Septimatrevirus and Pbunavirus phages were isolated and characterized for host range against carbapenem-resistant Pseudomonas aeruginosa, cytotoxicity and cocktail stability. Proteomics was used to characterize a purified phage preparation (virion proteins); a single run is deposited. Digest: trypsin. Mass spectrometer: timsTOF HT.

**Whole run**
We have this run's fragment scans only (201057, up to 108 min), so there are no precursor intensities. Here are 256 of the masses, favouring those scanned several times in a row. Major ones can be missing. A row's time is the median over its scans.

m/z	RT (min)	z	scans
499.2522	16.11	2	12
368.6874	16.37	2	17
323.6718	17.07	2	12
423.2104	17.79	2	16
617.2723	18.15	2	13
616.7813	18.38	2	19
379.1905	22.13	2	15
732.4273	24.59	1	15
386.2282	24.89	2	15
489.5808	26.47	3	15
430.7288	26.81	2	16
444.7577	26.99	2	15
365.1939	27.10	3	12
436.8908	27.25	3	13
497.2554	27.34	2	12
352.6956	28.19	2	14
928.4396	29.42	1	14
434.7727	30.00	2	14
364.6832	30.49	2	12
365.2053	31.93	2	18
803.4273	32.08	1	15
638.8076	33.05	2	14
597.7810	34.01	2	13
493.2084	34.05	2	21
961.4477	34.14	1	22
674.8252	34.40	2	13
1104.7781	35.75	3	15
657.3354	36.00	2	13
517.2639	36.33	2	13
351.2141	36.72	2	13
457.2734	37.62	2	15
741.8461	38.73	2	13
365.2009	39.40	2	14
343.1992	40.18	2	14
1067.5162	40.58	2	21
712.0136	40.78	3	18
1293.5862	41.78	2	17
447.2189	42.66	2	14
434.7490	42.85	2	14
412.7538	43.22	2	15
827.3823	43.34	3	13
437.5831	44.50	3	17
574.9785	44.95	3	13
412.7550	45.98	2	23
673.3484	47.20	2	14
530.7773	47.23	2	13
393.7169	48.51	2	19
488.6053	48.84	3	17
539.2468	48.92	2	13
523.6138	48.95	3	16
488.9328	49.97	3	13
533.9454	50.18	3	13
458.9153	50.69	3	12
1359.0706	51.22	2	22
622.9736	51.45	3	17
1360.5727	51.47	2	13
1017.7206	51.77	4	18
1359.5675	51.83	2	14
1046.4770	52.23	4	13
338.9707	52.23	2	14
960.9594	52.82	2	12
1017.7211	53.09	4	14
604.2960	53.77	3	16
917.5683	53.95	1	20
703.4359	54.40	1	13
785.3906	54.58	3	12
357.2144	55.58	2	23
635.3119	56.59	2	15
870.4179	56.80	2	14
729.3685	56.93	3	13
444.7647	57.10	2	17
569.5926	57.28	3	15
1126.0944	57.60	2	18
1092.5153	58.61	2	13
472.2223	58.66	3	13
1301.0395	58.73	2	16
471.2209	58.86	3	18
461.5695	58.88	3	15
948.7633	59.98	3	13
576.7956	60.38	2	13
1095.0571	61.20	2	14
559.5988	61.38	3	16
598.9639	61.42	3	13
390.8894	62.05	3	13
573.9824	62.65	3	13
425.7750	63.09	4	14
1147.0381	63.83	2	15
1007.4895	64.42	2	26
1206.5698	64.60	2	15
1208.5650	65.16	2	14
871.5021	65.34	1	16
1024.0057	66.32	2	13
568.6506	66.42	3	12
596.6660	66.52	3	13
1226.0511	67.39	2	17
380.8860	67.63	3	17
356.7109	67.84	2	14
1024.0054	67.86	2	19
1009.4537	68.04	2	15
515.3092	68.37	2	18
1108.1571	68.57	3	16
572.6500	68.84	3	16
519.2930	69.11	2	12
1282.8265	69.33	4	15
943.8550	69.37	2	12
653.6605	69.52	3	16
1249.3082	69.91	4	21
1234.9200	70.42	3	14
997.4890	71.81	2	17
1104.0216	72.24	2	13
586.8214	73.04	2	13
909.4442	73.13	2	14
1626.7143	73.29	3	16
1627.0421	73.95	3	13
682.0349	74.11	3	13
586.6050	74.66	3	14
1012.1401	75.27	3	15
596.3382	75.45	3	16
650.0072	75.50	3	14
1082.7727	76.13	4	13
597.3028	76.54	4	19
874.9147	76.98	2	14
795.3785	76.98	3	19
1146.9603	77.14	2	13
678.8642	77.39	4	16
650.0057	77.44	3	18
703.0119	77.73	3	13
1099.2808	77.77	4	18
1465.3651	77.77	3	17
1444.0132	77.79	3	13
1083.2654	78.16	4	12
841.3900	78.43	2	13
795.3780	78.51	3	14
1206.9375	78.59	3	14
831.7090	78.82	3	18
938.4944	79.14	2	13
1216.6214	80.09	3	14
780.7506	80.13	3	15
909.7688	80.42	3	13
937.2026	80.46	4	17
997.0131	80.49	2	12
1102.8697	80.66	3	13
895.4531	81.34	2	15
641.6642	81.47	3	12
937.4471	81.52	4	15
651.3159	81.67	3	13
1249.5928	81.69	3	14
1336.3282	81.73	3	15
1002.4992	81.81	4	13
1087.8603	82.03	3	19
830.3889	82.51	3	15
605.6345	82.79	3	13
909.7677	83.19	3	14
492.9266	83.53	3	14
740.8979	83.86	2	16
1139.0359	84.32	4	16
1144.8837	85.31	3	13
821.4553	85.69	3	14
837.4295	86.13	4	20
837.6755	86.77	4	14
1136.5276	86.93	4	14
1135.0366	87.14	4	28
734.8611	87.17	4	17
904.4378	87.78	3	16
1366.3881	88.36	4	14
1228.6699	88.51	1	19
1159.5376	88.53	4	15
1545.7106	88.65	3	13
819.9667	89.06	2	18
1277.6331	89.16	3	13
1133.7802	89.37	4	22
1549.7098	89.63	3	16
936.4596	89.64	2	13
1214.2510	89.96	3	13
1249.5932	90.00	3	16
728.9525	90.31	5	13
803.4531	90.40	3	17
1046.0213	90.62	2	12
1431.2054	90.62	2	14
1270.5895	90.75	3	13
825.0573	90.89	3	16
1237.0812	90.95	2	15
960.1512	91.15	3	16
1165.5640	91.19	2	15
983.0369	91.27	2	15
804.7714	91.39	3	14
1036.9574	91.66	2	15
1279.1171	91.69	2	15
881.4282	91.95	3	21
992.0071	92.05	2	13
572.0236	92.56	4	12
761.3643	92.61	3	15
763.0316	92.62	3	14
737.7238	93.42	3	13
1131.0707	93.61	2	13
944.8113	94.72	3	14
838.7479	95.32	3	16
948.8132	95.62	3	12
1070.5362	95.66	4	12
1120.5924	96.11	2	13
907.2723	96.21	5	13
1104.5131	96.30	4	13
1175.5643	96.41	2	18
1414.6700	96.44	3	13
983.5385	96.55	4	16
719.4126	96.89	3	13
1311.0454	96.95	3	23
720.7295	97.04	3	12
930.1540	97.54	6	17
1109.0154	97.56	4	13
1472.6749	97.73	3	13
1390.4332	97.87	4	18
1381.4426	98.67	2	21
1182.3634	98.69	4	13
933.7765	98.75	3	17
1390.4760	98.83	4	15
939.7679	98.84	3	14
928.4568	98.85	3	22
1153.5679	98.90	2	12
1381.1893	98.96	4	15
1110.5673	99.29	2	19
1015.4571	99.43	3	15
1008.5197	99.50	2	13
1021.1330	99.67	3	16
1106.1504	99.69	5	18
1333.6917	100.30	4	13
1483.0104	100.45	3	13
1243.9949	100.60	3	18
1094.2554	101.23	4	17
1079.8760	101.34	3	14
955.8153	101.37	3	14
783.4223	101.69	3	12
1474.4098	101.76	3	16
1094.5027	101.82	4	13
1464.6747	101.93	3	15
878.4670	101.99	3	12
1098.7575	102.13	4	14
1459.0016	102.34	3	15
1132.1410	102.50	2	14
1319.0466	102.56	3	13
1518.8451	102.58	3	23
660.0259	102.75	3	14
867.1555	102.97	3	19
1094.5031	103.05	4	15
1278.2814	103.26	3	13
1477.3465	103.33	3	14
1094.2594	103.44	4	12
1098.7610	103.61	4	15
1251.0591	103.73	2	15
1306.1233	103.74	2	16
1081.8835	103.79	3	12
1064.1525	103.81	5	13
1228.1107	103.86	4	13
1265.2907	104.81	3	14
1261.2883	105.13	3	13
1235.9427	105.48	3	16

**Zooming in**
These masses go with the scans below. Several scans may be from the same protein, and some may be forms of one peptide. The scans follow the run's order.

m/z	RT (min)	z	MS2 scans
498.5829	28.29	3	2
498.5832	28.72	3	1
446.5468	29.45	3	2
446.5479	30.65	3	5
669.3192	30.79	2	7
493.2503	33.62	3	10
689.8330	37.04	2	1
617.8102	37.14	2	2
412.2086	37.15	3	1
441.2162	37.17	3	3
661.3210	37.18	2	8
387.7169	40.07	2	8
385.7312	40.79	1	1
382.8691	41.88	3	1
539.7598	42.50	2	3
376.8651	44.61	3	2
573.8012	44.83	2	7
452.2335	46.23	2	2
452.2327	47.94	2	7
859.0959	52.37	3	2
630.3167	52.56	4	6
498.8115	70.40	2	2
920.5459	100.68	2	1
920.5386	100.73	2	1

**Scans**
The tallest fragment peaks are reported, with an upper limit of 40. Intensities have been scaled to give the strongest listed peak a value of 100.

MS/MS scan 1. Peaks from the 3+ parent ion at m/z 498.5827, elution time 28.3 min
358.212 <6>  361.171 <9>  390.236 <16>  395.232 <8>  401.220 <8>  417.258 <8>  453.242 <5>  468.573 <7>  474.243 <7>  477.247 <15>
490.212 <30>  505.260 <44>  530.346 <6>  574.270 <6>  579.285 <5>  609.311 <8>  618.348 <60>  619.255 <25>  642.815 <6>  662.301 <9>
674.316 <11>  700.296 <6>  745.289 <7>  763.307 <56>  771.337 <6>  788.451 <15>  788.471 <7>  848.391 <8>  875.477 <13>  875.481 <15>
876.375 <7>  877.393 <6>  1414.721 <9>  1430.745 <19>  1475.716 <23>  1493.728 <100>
Fragment matches: y3 = 390.236 | y4 = 505.260 | y5 = 618.348 | y7 = 788.451 | y8 = 875.481 | b3 = 361.171 | b4 = 490.212 | b5 = 619.255 | b7 = 763.307 | b8 = 876.375 | b12²⁺ = 674.316 | b7-H2O = 745.289 | a8 = 848.391 | p-CH4SO³⁺ = 477.247 | p = 1493.728
Ranking:
* RGM(ox)EESGLIDKDK [99%]

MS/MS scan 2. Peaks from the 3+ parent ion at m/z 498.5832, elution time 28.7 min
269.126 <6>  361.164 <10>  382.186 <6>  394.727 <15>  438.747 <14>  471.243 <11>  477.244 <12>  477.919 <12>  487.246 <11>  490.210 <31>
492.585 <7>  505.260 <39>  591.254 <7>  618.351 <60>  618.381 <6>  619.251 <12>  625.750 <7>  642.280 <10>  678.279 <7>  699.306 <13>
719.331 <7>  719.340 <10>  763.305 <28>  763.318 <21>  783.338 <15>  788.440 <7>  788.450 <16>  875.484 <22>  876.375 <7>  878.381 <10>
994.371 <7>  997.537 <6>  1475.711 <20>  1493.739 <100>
Same precursor as scan 1 and at about the same time. The peaks in common include scan 1's b4, b5, b7, b8, y4, y5, y7 and y8.
Fragment matches: y4 = 505.260 | y5 = 618.351 | y7 = 788.450 | y7²⁺ = 394.727 | y8 = 875.484 | b3 = 361.164 | b4 = 490.210 | b5 = 619.251 | b7 = 763.305 | b8 = 876.375 | y4-H2O = 487.246 | b6-CH4SO = 642.280 | b7-CH4SO = 699.306 | a5 = 591.254 | p-CH4SO³⁺ = 477.244 | p-H2O³⁺ = 492.585
Ranking:
* RGM(ox)EESGLIDKDK [99%]

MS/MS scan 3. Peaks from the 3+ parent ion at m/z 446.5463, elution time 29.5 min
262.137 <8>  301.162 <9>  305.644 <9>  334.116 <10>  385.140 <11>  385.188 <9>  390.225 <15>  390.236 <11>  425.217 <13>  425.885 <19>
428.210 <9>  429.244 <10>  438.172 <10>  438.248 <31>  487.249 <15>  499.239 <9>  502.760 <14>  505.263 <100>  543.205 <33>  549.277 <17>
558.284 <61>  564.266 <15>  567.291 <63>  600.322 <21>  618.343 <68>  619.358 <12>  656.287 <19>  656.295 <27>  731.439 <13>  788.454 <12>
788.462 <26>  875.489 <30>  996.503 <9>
Relative to scan 1, the neutral mass is about 156.11 Da lighter. Recurring here: scan 1's y3, y4, y5, y7 and y8.
Fragment matches: y2 = 262.137 | y3 = 390.236 | y4 = 505.263 | y5 = 618.343 | y6 = 731.439 | y7 = 788.454 | y8 = 875.489 | y8²⁺ = 438.248 | y9²⁺ = 502.760 | y10²⁺ = 567.291 | y4-H2O = 487.249 | y5-NH3²⁺ = 301.162 | y8-H2O²⁺ = 429.244 | y10-H2O²⁺ = 558.284 | b6-CH4SO = 543.205 | b7-CH4SO = 656.287 | p-CH4SO³⁺ = 425.217
Ranking:
* GM(ox)EESGLIDKDK [99%]

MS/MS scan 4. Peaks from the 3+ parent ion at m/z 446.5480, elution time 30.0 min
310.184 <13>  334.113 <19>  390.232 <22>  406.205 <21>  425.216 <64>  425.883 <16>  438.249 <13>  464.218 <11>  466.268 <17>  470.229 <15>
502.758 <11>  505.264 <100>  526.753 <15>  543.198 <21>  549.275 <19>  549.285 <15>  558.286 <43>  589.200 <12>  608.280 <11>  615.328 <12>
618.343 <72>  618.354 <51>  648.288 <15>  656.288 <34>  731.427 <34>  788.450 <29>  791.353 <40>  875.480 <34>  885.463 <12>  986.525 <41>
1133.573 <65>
The same precursor as scan 3 and at about the same time. Recurring here: scan 3's y3, y4, y5, y6, y7, y8, y8²⁺ and y9²⁺.
Fragment matches: y3 = 390.232 | y4 = 505.264 | y5 = 618.343 | y6 = 731.427 | y7 = 788.450 | y8 = 875.480 | y8²⁺ = 438.249 | y9²⁺ = 502.758 | y10 = 1133.573 | b3 = 334.113 | y9-H2O = 986.525 | y10-H2O²⁺ = 558.286 | b6-H2O = 589.200 | b7-CH4SO = 656.288 | p-CH4SO³⁺ = 425.216
Ranking:
* GM(ox)EESGLIDKDK [99%]

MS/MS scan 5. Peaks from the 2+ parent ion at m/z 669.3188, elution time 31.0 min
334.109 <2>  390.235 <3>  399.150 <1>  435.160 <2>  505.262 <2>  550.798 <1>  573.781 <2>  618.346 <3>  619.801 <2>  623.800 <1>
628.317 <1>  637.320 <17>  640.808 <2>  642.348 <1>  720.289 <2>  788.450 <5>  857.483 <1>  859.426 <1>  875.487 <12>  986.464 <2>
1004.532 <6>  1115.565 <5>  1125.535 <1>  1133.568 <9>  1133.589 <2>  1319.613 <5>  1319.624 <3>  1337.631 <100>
The same neutral mass as scan 4, in a different charge state. Shared peaks include that scan's b3, y3, y4, y5, y7, y8 and y10.
Fragment matches: y3 = 390.235 | y4 = 505.262 | y5 = 618.346 | y7 = 788.450 | y8 = 875.487 | y9 = 1004.532 | y10 = 1133.568 | y11²⁺ = 640.808 | b3 = 334.109 | b7 = 720.289 | y8-H2O = 857.483 | y10-H2O = 1115.565 | b4-CH4SO = 399.150 | p-CH4SO²⁺ = 637.320 | p = 1337.631
Ranking:
* GM(ox)EESGLIDKDK [99%]

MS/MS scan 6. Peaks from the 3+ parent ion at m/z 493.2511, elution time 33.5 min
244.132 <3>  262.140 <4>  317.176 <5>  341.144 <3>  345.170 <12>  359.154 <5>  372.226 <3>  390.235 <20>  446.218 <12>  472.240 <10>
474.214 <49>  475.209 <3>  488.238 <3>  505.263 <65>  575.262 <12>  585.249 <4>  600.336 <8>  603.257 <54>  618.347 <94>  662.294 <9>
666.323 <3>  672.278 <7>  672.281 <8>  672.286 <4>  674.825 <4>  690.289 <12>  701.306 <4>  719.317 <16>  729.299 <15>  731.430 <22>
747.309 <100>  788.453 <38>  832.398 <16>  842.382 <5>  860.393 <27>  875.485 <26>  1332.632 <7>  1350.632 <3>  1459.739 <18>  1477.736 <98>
Compared with scan 1, the neutral mass is about 15.99 Da lighter. Shared peaks include scan 1's y3, y4, y5, y7 and y8. Moved by the same mass: scan 1's b3 to 345.170, b4 to 474.214, b5 to 603.257, b7 to 747.309, b8 to 860.393.
Fragment matches: y2 = 262.140 | y3 = 390.235 | y4 = 505.263 | y5 = 618.347 | y6 = 731.430 | y7 = 788.453 | y8 = 875.485 | b3 = 345.170 | b4 = 474.214 | b5 = 603.257 | b6 = 690.289 | b7 = 747.309 | b8 = 860.393 | b12²⁺ = 666.323 | y2-H2O = 244.132 | y3-H2O = 372.226 | y4-NH3 = 488.238 | y5-H2O = 600.336 | b5-H2O = 585.249 | b6-H2O = 672.278 | b7-H2O = 729.299 | b8-H2O = 842.382 | a3 = 317.176 | a4 = 446.218 | a5 = 575.262 | a6 = 662.294 | a7 = 719.317 | a8 = 832.398 | p = 1477.736 | int(DKD) = 359.154 | int(IDKD) = 472.240
Ranking:
* RGMEESGLIDKDK [99%]

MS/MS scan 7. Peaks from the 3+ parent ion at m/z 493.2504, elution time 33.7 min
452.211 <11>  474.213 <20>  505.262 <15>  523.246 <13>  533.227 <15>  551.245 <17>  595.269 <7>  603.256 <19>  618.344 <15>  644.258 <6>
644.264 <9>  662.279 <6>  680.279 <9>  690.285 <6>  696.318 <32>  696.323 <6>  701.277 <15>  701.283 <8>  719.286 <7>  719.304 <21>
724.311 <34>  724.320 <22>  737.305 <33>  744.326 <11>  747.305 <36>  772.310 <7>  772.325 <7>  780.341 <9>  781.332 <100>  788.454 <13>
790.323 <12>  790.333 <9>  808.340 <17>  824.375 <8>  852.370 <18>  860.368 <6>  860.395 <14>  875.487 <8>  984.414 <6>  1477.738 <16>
The same precursor as scan 6 and at about the same time. Shared peaks include that scan's b5, b6, b7, b8, y4, y5, y7 and y8.
Fragment matches: y4 = 505.262 | y5 = 618.344 | y7 = 788.454 | y8 = 875.487 | b4 = 474.213 | b5 = 603.256 | b6 = 690.285 | b7 = 747.305 | b8 = 860.395 | p = 1477.738
Ranking:
* RGMEESGLIDKDK [99%]

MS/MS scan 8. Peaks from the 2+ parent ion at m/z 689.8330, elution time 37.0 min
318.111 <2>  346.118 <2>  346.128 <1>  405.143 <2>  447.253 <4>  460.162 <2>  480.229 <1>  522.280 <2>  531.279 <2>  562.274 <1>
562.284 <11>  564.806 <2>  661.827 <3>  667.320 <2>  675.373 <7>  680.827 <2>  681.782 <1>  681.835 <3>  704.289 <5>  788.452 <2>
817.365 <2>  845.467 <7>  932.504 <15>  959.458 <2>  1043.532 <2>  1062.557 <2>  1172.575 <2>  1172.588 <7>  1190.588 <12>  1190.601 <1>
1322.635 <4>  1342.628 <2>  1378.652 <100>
Fragment matches: y3 = 447.253 | y4 = 562.284 | y5 = 675.373 | y6 = 788.452 | y7 = 845.467 | y8 = 932.504 | y9²⁺ = 531.279 | y10 = 1190.588 | b3 = 318.111 | b7 = 704.289 | b8 = 817.365 | y9-H2O = 1043.532 | y9-H2O²⁺ = 522.280 | y10-H2O = 1172.575 | p-H2O²⁺ = 680.827 | p = 1378.652
Ranking:
* GMEESGLIDK(cam)DK [65%]
* GMEESGLIDKD(cam)K [5%]
* GMEESGLIDKDK(cam) [5%]
The peaks do not settle the modification site.

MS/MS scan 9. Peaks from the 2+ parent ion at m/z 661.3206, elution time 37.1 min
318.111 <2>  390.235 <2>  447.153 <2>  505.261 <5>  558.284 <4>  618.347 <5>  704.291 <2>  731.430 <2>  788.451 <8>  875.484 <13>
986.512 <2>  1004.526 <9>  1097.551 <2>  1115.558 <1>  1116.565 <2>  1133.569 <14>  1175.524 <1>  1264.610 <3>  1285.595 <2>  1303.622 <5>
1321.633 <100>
Relative to scan 3, the neutral mass is about 15.99 Da lighter. Recurring here: that scan's y3, y4, y5, y6, y7 and y8.
Fragment matches: y3 = 390.235 | y4 = 505.261 | y5 = 618.347 | y6 = 731.430 | y7 = 788.451 | y8 = 875.484 | y9 = 1004.526 | y10 = 1133.569 | y11 = 1264.610 | b3 = 318.111 | b4 = 447.153 | b7 = 704.291 | b11 = 1175.524 | y9-H2O = 986.512 | y10-H2O = 1115.558 | y10-H2O²⁺ = 558.284 | p = 1321.633
Ranking:
* GMEESGLIDKDK [99%]

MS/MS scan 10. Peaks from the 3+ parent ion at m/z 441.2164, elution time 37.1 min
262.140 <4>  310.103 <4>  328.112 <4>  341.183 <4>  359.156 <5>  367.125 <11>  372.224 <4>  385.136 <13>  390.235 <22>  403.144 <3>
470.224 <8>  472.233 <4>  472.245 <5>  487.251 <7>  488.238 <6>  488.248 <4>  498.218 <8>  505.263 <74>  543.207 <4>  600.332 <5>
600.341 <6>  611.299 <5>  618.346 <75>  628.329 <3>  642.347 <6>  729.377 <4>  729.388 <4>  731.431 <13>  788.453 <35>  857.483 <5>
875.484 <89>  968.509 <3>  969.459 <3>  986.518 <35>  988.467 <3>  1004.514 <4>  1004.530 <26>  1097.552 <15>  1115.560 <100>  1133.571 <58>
Same neutral mass as scan 9, in a different charge state and at about the same time. Recurring here: that scan's y3, y4, y5, y6, y7, y8, y9 and y10.
Fragment matches: y2 = 262.140 | y3 = 390.235 | y4 = 505.263 | y5 = 618.346 | y6 = 731.431 | y7 = 788.453 | y8 = 875.484 | y9 = 1004.530 | y10 = 1133.571 | y3-H2O = 372.224 | y4-H2O = 487.251 | y4-NH3 = 488.238 | y5-H2O = 600.332 | y9-H2O = 986.518 | y10-H2O = 1115.560 | int(DKD) = 359.156 | int(EESG) = 403.144
Ranking:
* GMEESGLIDKDK [99%]

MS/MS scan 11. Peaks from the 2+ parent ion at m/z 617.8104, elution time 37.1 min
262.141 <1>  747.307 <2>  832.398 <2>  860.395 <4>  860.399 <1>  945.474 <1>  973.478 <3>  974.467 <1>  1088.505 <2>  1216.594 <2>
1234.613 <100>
Compared with scan 7, the neutral mass is about 243.12 Da lighter. The peaks in common include that scan's b7 and b8. Shifted by that mass: scan 7's y4 to 262.141 (y2 here).
Fragment matches: y2 = 262.141 | b7 = 747.307 | b8 = 860.395 | b9 = 973.478 | b10 = 1088.505 | a8 = 832.398 | p = 1234.613
Ranking:
* RGMEESGLIDK [65%]
* RGM(ox)EEAGLIDK [25%]
The evidence is split between these peptides.

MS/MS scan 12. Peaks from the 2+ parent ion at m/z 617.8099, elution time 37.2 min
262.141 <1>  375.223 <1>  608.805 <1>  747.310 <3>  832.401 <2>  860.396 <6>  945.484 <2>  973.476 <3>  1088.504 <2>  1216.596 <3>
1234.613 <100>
Against scan 7, this peptide measures about 243.12 Da lighter. The peaks in common include scan 7's b7 and b8. Shifted by that mass: that scan's y4 to 262.141 (y2 here), y5 to 375.223 (y3 here).
Fragment matches: y2 = 262.141 | y3 = 375.223 | b7 = 747.310 | b8 = 860.396 | b9 = 973.476 | b10 = 1088.504 | a8 = 832.401 | a9 = 945.484 | p-H2O²⁺ = 608.805 | p = 1234.613
Ranking:
* RGMEESGLIDK [65%]
* RGM(ox)EEAGLIDK [25%]
The evidence is split between these peptides.

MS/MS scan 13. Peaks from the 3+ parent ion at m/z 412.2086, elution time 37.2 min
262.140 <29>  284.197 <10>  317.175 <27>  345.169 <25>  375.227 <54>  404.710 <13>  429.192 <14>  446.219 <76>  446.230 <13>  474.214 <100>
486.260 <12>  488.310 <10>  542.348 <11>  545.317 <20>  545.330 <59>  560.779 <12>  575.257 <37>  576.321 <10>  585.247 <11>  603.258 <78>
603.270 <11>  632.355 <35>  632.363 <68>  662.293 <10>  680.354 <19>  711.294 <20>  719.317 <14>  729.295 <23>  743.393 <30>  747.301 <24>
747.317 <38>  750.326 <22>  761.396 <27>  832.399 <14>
Relative to scan 7, this peptide measures about 243.13 Da lighter. The peaks in common include that scan's b4, b5 and b7. Shifted by that mass: scan 7's y4 to 262.140 (y2 here), y5 to 375.227 (y3 here), y7 to 545.330 (y5 here), y8 to 632.363 (y6 here).
Fragment matches: y2 = 262.140 | y3 = 375.227 | y4 = 488.310 | y5 = 545.330 | y6 = 632.363 | b3 = 345.169 | b4 = 474.214 | b5 = 603.258 | b7 = 747.317 | y7-H2O = 743.393 | b5-H2O = 585.247 | b7-H2O = 729.295 | a3 = 317.175 | a4 = 446.219 | a7 = 719.317 | int(GLI) = 284.197
Ranking:
* RGMEESGLIDK [99%]

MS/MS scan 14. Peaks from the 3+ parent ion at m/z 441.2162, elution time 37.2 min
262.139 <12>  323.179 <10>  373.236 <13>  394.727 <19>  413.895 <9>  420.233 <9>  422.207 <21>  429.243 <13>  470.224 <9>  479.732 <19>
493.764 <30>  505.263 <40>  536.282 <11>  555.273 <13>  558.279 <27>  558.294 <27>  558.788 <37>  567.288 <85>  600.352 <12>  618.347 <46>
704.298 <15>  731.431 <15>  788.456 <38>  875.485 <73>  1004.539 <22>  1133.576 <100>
Same neutral mass as scan 9, at another charge and at about the same time. Shared peaks include that scan's b7, y4, y5, y6, y7, y8, y9 and y10.
Fragment matches: y2 = 262.139 | y4 = 505.263 | y5 = 618.347 | y6 = 731.431 | y7 = 788.456 | y7²⁺ = 394.727 | y8 = 875.485 | y9 = 1004.539 | y10 = 1133.576 | y10²⁺ = 567.288 | y11³⁺ = 422.207 | b7 = 704.298 | y8-H2O²⁺ = 429.243 | y9-H2O²⁺ = 493.764 | y10-H2O²⁺ = 558.279
Ranking:
* GMEESGLIDKDK [99%]

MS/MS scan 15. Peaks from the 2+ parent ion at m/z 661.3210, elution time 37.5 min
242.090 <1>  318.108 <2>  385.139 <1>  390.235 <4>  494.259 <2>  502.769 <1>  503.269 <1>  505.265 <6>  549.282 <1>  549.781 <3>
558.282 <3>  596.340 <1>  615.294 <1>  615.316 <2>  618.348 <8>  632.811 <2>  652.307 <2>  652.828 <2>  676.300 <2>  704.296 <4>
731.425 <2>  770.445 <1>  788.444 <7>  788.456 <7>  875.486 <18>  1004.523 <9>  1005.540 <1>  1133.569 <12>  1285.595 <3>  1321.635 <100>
Same neutral mass as scan 10, at another charge and at about the same time. The peaks in common include scan 10's y3, y4, y5, y6, y7, y8, y9 and y10.
Fragment matches: y3 = 390.235 | y4 = 505.265 | y5 = 618.348 | y6 = 731.425 | y7 = 788.456 | y8 = 875.486 | y9 = 1004.523 | y9²⁺ = 502.769 | y10 = 1133.569 | y11²⁺ = 632.811 | b3 = 318.108 | b7 = 704.296 | y7-H2O = 770.445 | y9-NH3²⁺ = 494.259 | y10-H2O²⁺ = 558.282 | a7 = 676.300 | p-H2O²⁺ = 652.307 | p = 1321.635 | y9²⁺ isotope = 503.269
Ranking:
* GMEESGLIDKDK [99%]

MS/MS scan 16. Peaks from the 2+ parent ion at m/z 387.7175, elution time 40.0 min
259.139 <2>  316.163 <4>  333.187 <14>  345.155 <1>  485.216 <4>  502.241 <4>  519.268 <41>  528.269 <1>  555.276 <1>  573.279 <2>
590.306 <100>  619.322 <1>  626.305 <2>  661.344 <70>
Fragment matches: y3 = 333.187 | y4 = 519.268 | y5 = 590.306 | y6 = 661.344 | y2-NH3 = 259.139 | y3-NH3 = 316.163 | y4-NH3 = 502.241 | y5-NH3 = 573.279 | int(WGT) = 345.155
Ranking:
* LAAWGTR [99%]

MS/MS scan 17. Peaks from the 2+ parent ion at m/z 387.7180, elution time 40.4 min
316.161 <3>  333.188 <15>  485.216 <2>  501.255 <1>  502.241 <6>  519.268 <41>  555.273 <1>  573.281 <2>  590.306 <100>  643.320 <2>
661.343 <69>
The same precursor as scan 16 and at about the same time. The peaks in common include scan 16's y3, y4, y5 and y6.
Fragment matches: y3 = 333.188 | y4 = 519.268 | y5 = 590.306 | y6 = 661.343 | y3-NH3 = 316.161 | y4-H2O = 501.255 | y4-NH3 = 502.241 | y5-NH3 = 573.281 | y6-H2O = 643.320
Ranking:
* LAAWGTR [99%]

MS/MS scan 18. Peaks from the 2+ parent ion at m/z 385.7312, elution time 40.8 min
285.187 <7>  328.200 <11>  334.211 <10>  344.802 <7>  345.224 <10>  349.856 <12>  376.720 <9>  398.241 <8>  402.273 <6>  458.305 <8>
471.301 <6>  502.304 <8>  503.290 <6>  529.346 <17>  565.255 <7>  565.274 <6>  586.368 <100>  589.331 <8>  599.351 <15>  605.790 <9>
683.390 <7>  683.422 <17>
Fragment matches: y3 = 345.224 | y4 = 458.305 | y5 = 529.346 | y6 = 586.368 | y7 = 683.422 | y3-NH3 = 328.200 | p-H2O²⁺ = 376.720
Ranking:
* SPGALLGR [99%]

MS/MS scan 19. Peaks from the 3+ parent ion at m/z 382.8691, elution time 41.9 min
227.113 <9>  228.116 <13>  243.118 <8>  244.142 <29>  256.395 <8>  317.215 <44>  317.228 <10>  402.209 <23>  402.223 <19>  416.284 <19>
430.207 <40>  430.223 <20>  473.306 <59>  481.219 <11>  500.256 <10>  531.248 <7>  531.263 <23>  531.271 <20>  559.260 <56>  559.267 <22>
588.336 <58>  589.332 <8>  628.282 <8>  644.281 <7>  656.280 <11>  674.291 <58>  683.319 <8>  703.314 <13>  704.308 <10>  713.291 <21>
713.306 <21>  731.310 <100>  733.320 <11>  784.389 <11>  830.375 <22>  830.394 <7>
Fragment matches: y3 = 317.215 | y4 = 416.284 | y5 = 473.306 | y6 = 588.336 | b2 = 244.142 | b3 = 430.223 | b4 = 559.260 | b5 = 674.291 | b6 = 731.310 | b7 = 830.375 | b2-NH3 = 227.113 | b5-H2O = 656.280 | b6-H2O = 713.306 | a3 = 402.223 | a4 = 531.263 | a6 = 703.314
Ranking:
* SRWEDGVLGK [99%]

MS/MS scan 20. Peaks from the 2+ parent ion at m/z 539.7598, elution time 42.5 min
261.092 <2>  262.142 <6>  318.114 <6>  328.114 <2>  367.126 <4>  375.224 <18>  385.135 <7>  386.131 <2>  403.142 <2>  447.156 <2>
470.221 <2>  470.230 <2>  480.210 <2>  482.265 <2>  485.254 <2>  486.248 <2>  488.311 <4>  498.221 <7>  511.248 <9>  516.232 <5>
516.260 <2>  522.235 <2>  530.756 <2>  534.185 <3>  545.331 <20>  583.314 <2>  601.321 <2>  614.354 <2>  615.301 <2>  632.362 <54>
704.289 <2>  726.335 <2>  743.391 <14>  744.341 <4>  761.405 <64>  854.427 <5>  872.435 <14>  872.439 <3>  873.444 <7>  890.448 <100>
Relative to scan 13, this peptide measures about 156.10 Da lighter. The peaks in common include scan 13's y2, y3, y4, y5 and y6. Shifted by that mass: that scan's b4 to 318.114 (b3 here), b5 to 447.156 (b4 here).
Fragment matches: y2 = 262.142 | y3 = 375.224 | y4 = 488.311 | y5 = 545.331 | y6 = 632.362 | y7 = 761.405 | y8 = 890.448 | y9²⁺ = 511.248 | b3 = 318.114 | b4 = 447.156 | b5 = 534.185 | b7 = 704.289 | y6-H2O = 614.354 | y7-H2O = 743.391 | y8-H2O = 872.435 | p-H2O²⁺ = 530.756 | int(ME) = 261.092 | y8-H2O isotope = 873.444
Ranking:
* GMEESGLIDK [99%]

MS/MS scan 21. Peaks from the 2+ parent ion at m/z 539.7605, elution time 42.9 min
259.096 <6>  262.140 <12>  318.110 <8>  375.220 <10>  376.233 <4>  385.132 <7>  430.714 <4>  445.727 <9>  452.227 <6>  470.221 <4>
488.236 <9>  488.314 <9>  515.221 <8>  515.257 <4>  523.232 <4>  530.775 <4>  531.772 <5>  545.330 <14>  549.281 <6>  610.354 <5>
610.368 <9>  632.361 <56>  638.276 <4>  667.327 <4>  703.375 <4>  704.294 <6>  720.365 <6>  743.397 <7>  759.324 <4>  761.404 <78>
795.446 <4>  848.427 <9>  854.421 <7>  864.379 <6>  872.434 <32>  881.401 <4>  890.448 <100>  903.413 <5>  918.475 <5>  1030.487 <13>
The same precursor as scan 20 and at about the same time. Recurring here: that scan's b3, b7, y2, y3, y5, y6, y7 and y8.
Fragment matches: y2 = 262.140 | y3 = 375.220 | y5 = 545.330 | y6 = 632.361 | y7 = 761.404 | y8 = 890.448 | y8²⁺ = 445.727 | b3 = 318.110 | b7 = 704.294 | y7-H2O = 743.397 | y8-H2O = 872.434
Ranking:
* GMEESGLIDK [99%]

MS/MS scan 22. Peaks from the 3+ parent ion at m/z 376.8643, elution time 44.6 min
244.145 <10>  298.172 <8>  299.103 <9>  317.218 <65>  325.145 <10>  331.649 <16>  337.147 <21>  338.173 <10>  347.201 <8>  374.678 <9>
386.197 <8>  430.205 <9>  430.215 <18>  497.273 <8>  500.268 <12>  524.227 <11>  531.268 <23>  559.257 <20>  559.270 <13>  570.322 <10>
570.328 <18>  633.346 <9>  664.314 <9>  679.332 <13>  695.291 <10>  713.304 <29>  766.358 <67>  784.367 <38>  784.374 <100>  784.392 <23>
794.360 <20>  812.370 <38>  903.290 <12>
Relative to scan 19, this peptide measures about 18.01 Da lighter. Recurring here: scan 19's b2, b3, b4 and y3. Shifted by that mass: that scan's b6 to 713.304, b7 to 812.370, y6 to 570.322.
Fragment matches: y3 = 317.218 | y6 = 570.322 | b2 = 244.145 | b3 = 430.215 | b4 = 559.257 | b6 = 713.304 | b7 = 812.370 | b6-H2O = 695.291 | b7-H2O = 794.360 | a4 = 531.268 | a7 = 784.374
Ranking:
* SRWED(-h2o)GVLGK [85%]

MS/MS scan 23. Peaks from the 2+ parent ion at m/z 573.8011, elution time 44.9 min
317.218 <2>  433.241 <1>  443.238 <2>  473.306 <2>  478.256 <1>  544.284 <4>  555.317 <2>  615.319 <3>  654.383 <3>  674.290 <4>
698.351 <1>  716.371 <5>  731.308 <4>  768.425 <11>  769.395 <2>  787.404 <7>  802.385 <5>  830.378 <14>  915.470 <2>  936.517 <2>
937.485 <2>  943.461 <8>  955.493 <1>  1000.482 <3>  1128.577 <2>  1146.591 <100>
The same neutral mass as scan 19, in a different charge state, but 3 min later. The peaks in common include that scan's b5, b6, b7, y3 and y5.
Fragment matches: y3 = 317.218 | y5 = 473.306 | b5 = 674.290 | b6 = 731.308 | b7 = 830.378 | b8 = 943.461 | b9 = 1000.482 | a7 = 802.385 | a8 = 915.470 | p = 1146.591
Ranking:
* SRWEDGVLGK [99%]

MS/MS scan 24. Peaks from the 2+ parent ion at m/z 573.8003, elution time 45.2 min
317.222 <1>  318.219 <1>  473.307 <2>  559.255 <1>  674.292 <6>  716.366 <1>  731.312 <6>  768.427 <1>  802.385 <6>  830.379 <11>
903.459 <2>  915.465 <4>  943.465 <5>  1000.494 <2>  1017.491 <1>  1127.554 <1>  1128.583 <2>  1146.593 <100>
Same neutral mass as scan 19, in a different charge state, but 3 min later. Shared peaks include that scan's b4, b5, b6, b7, y3 and y5.
Fragment matches: y3 = 317.222 | y5 = 473.307 | y8 = 903.459 | b4 = 559.255 | b5 = 674.292 | b6 = 731.312 | b7 = 830.379 | b8 = 943.465 | b9 = 1000.494 | a7 = 802.385 | a8 = 915.465 | p = 1146.593
Ranking:
* SRWEDGVLGK [99%]

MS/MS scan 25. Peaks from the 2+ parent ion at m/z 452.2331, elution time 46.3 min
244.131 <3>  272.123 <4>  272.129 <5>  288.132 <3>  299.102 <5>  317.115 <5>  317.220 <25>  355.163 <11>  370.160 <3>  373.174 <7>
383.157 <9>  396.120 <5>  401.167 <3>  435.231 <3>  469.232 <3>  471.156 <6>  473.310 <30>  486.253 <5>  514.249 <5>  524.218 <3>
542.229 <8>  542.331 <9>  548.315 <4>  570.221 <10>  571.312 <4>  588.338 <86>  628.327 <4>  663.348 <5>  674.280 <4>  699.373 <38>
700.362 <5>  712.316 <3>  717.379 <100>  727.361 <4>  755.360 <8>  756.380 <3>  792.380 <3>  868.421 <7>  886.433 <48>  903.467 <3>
Relative to scan 19, this peptide measures about 243.13 Da lighter. Recurring here: scan 19's y3, y5 and y6.
Fragment matches: y3 = 317.220 | y5 = 473.310 | y6 = 588.338 | y7 = 717.379 | y6-NH3 = 571.312 | y7-H2O = 699.373 | y7-NH3 = 700.362 | a2 = 288.132 | int(DGV) = 272.123 | int(EDGV) = 401.167
Ranking:
* WEDGVLGK [98%]

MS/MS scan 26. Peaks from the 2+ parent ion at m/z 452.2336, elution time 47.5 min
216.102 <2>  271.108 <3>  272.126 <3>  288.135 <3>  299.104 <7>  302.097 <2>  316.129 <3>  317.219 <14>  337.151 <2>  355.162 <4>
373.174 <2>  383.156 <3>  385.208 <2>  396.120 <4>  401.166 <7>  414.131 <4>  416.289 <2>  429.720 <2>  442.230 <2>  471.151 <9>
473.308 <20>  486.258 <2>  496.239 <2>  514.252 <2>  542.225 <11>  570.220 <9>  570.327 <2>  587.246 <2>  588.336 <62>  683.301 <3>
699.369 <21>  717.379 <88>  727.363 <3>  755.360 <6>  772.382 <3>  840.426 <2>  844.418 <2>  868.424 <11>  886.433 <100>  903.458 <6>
Same precursor as scan 25. Shared peaks include scan 25's y3, y5, y6 and y7.
Fragment matches: y3 = 317.219 | y4 = 416.289 | y5 = 473.308 | y6 = 588.336 | y7 = 717.379 | b2 = 316.129 | b5 = 587.246 | y6-H2O = 570.327 | y7-H2O = 699.369 | a2 = 288.135 | p = 903.458 | int(DGV) = 272.126 | int(EDG) = 302.097 | int(DGVL) = 385.208 | int(EDGV) = 401.166
Ranking:
* WEDGVLGK [99%]

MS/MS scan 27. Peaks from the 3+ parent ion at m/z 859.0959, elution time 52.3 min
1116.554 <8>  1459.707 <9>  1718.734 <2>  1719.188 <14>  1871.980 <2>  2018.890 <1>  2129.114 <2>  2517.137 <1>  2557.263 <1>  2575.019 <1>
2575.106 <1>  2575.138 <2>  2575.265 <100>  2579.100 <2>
Fragment matches: y11 = 1116.554 | y17 = 1871.980 | y20 = 2129.114 | b13 = 1459.707 | p = 2575.265
Ranking:
* GMEESGLIDK(cam)DKVPGAQTSEDLAK [15%]
* GMEESGLIDKDK(cam)VPGAQTSEDLAK [15%]
The peaks do not settle the modification site.

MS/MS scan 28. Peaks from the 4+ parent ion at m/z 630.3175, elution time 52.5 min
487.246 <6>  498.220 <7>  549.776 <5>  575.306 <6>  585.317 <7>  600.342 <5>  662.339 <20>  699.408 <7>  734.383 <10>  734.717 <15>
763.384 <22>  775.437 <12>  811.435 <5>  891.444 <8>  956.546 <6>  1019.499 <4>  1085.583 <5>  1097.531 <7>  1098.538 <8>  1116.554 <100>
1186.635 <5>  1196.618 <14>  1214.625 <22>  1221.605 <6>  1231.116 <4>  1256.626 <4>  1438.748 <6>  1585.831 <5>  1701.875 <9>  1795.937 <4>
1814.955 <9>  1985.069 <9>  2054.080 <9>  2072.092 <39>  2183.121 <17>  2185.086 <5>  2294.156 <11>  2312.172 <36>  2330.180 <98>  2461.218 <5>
Against scan 15, this peptide measures about 1196.61 Da heavier. Moved by the same mass: scan 15's y4 to 1701.875 (y16 here), y5 to 1814.955 (y17 here), y7 to 1985.069 (y19 here), y8 to 2072.092 (y20 here), y10 to 2330.180 (y22 here).
Fragment matches: y5 = 575.306 | y6 = 662.339 | y7 = 763.384 | y8 = 891.444 | y10 = 1019.499 | y11 = 1116.554 | y16 = 1701.875 | y17 = 1814.955 | y19 = 1985.069 | y20 = 2072.092 | y21³⁺ = 734.383 | y22 = 2330.180 | y23 = 2461.218 | y23²⁺ = 1231.116 | y11-H2O = 1098.538 | y11-H2O²⁺ = 549.776 | y20-H2O = 2054.080 | y21-H2O = 2183.121 | y22-H2O = 2312.172 | y21³⁺ isotope = 734.717
Ranking:
* GMEESGLIDKDKVPGAQTSEDLAK [99%]

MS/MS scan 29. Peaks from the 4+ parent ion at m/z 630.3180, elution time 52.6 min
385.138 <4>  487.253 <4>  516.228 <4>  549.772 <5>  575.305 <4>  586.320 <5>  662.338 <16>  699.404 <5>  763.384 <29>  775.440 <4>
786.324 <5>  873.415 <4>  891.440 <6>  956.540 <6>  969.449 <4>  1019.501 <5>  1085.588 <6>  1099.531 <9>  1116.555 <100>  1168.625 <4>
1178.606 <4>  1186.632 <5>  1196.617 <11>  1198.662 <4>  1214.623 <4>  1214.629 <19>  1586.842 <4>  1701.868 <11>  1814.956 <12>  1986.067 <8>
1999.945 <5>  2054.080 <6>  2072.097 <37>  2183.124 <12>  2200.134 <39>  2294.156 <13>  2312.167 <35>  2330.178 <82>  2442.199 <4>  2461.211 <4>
The same precursor as scan 28 and at about the same time. The peaks in common include that scan's y8, y10, y11, y16, y17, y20, y22 and y23.
Fragment matches: y5 = 575.305 | y6 = 662.338 | y7 = 763.384 | y8 = 891.440 | y10 = 1019.501 | y11 = 1116.555 | y15 = 1586.842 | y16 = 1701.868 | y17 = 1814.956 | y20 = 2072.097 | y22 = 2330.178 | y23 = 2461.211 | y11-NH3 = 1099.531 | y11-H2O²⁺ = 549.772 | y20-H2O = 2054.080 | y21-H2O = 2183.124 | y22-H2O = 2312.167 | int(DKDK) = 487.253
Ranking:
* GMEESGLIDKDKVPGAQTSEDLAK [99%]

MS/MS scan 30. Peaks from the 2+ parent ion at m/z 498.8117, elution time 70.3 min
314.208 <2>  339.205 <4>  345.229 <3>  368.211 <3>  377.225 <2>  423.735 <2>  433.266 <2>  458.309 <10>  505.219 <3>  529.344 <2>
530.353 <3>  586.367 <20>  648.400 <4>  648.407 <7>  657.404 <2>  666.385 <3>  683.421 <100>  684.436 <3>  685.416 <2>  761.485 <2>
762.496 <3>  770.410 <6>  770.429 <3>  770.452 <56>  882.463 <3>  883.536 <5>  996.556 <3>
Relative to scan 18, this peptide measures about 226.16 Da heavier. The peaks in common include that scan's y3, y4, y5, y6 and y7.
Fragment matches: y3 = 345.229 | y4 = 458.309 | y5 = 529.344 | y6 = 586.367 | y7 = 683.421 | y8 = 770.452 | y9 = 883.536 | b3 = 314.208 | y9-H2O²⁺ = 433.266 | int(PGAL) = 339.205
Ranking:
* LLSPGALLGR [99%]

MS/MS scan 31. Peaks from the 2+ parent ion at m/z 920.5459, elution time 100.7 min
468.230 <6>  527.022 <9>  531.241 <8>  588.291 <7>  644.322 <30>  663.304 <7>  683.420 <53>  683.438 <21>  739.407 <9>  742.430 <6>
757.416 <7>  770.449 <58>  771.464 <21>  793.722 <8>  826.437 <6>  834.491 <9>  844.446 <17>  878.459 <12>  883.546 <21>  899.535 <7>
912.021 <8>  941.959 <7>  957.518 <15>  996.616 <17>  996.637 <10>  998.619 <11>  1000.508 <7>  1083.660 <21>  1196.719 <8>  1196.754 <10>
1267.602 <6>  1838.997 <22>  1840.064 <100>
Against scan 30, this peptide measures about 843.47 Da heavier. Shared peaks include scan 30's y7, y8 and y9.
Fragment matches: y7 = 683.420 | y8 = 770.449 | y9 = 883.546 | y10 = 996.616 | y11 = 1083.660 | y12 = 1196.719 | y17²⁺ = 834.491 | b6 = 531.241 | b7 = 644.322 | b8 = 757.416 | b9 = 844.446 | b10 = 957.518 | b8-H2O = 739.407 | b9-H2O = 826.437 | p-NH3²⁺ = 912.021 | p = 1840.064
Ranking:
* ATVGSDILSLLSPGALLGR [90%]

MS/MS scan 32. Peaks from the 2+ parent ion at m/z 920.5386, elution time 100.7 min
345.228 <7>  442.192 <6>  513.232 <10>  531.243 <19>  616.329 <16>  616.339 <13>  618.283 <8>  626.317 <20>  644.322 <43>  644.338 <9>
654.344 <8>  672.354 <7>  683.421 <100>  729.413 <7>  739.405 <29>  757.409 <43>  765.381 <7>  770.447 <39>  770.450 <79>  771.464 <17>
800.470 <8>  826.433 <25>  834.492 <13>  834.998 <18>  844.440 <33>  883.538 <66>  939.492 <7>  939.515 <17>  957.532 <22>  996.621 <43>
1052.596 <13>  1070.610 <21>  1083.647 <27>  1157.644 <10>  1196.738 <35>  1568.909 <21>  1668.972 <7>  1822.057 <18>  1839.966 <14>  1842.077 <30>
The same precursor as scan 31 and at about the same time. Shared peaks include scan 31's b10, y7, y8, y9, y10, y11, y12 and y17²⁺.
Fragment matches: y3 = 345.228 | y7 = 683.421 | y8 = 770.450 | y9 = 883.538 | y10 = 996.621 | y11 = 1083.647 | y12 = 1196.738 | y16 = 1568.909 | y17²⁺ = 834.492 | b6 = 531.243 | b7 = 644.322 | b8 = 757.409 | b9 = 844.440 | b10 = 957.532 | b11 = 1070.610 | b12 = 1157.644 | b6-H2O = 513.232 | b7-H2O = 626.317 | b8-H2O = 739.405 | b9-H2O = 826.433 | b10-H2O = 939.515 | b11-H2O = 1052.596 | a7 = 616.329 | a8 = 729.413 | y17²⁺ isotope = 834.998
Ranking:
* ATVGSDILSLLSPGALLGR [99%]

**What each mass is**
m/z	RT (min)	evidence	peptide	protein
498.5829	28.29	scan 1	RGM(ox)EESGLIDKDK	Internal (Core) protein (A0A6M4B765)
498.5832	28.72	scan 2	RGM(ox)EESGLIDKDK	Internal (Core) protein (A0A6M4B765)
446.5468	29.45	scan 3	GM(ox)EESGLIDKDK	Internal (Core) protein (A0A6M4B765)
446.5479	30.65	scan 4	GM(ox)EESGLIDKDK	Internal (Core) protein (A0A6M4B765)
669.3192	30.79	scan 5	GM(ox)EESGLIDKDK	Internal (Core) protein (A0A6M4B765)
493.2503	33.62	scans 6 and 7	RGMEESGLIDKDK	Internal (Core) protein (A0A6M4B765)
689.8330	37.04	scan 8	GMEESGLIDK(cam)DK (uncertain)	Internal (Core) protein (A0A6M4B765), if the peptide is right
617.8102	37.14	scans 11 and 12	RGMEESGLIDK (uncertain)	Internal (Core) protein (A0A6M4B765), if the peptide is right
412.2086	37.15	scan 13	RGMEESGLIDK	Internal (Core) protein (A0A6M4B765)
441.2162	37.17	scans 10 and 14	GMEESGLIDKDK	Internal (Core) protein (A0A6M4B765)
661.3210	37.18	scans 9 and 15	GMEESGLIDKDK	Internal (Core) protein (A0A6M4B765)
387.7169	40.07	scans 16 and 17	LAAWGTR	Internal (Core) protein (A0A6M4B765)
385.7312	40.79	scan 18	SPGALLGR	Internal (Core) protein (A0A6M4B765)
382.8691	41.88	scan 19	SRWEDGVLGK	Internal (Core) protein (A0A6M4B765)
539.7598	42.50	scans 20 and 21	GMEESGLIDK	Internal (Core) protein (A0A6M4B765)
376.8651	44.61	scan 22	SRWED(-h2o)GVLGK	Internal (Core) protein (A0A6M4B765)
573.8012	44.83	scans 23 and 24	SRWEDGVLGK	Internal (Core) protein (A0A6M4B765)
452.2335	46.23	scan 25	WEDGVLGK	Internal (Core) protein (A0A6M4B765)
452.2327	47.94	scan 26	WEDGVLGK	Internal (Core) protein (A0A6M4B765)
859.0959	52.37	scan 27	GMEESGLIDK(cam)DKVPGAQTSEDLAK (only a guess)	Internal (Core) protein (A0A6M4B765), if the peptide is right
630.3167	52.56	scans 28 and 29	GMEESGLIDKDKVPGAQTSEDLAK	Internal (Core) protein (A0A6M4B765)
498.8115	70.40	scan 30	LLSPGALLGR	Internal (Core) protein (A0A6M4B765)
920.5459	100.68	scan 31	ATVGSDILSLLSPGALLGR	Internal (Core) protein (A0A6M4B765)
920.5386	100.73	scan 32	ATVGSDILSLLSPGALLGR	Internal (Core) protein (A0A6M4B765)

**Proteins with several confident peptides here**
- Scans 1, 2, 3, 4, 5, 6, 7, 9, 10, 13, 14, 15, 16, 17, 18, 19, 20, 21, 22, 23, 24, 25, 26, 28, 29, 30, 31 and 32: 11 peptides of Internal (Core) protein (A0A6M4B765, Pseudomonas phage Epa15). These scans cover residues 302-362 of its 858 residues. Scans 8, 11, 12 and 27 may belong here too.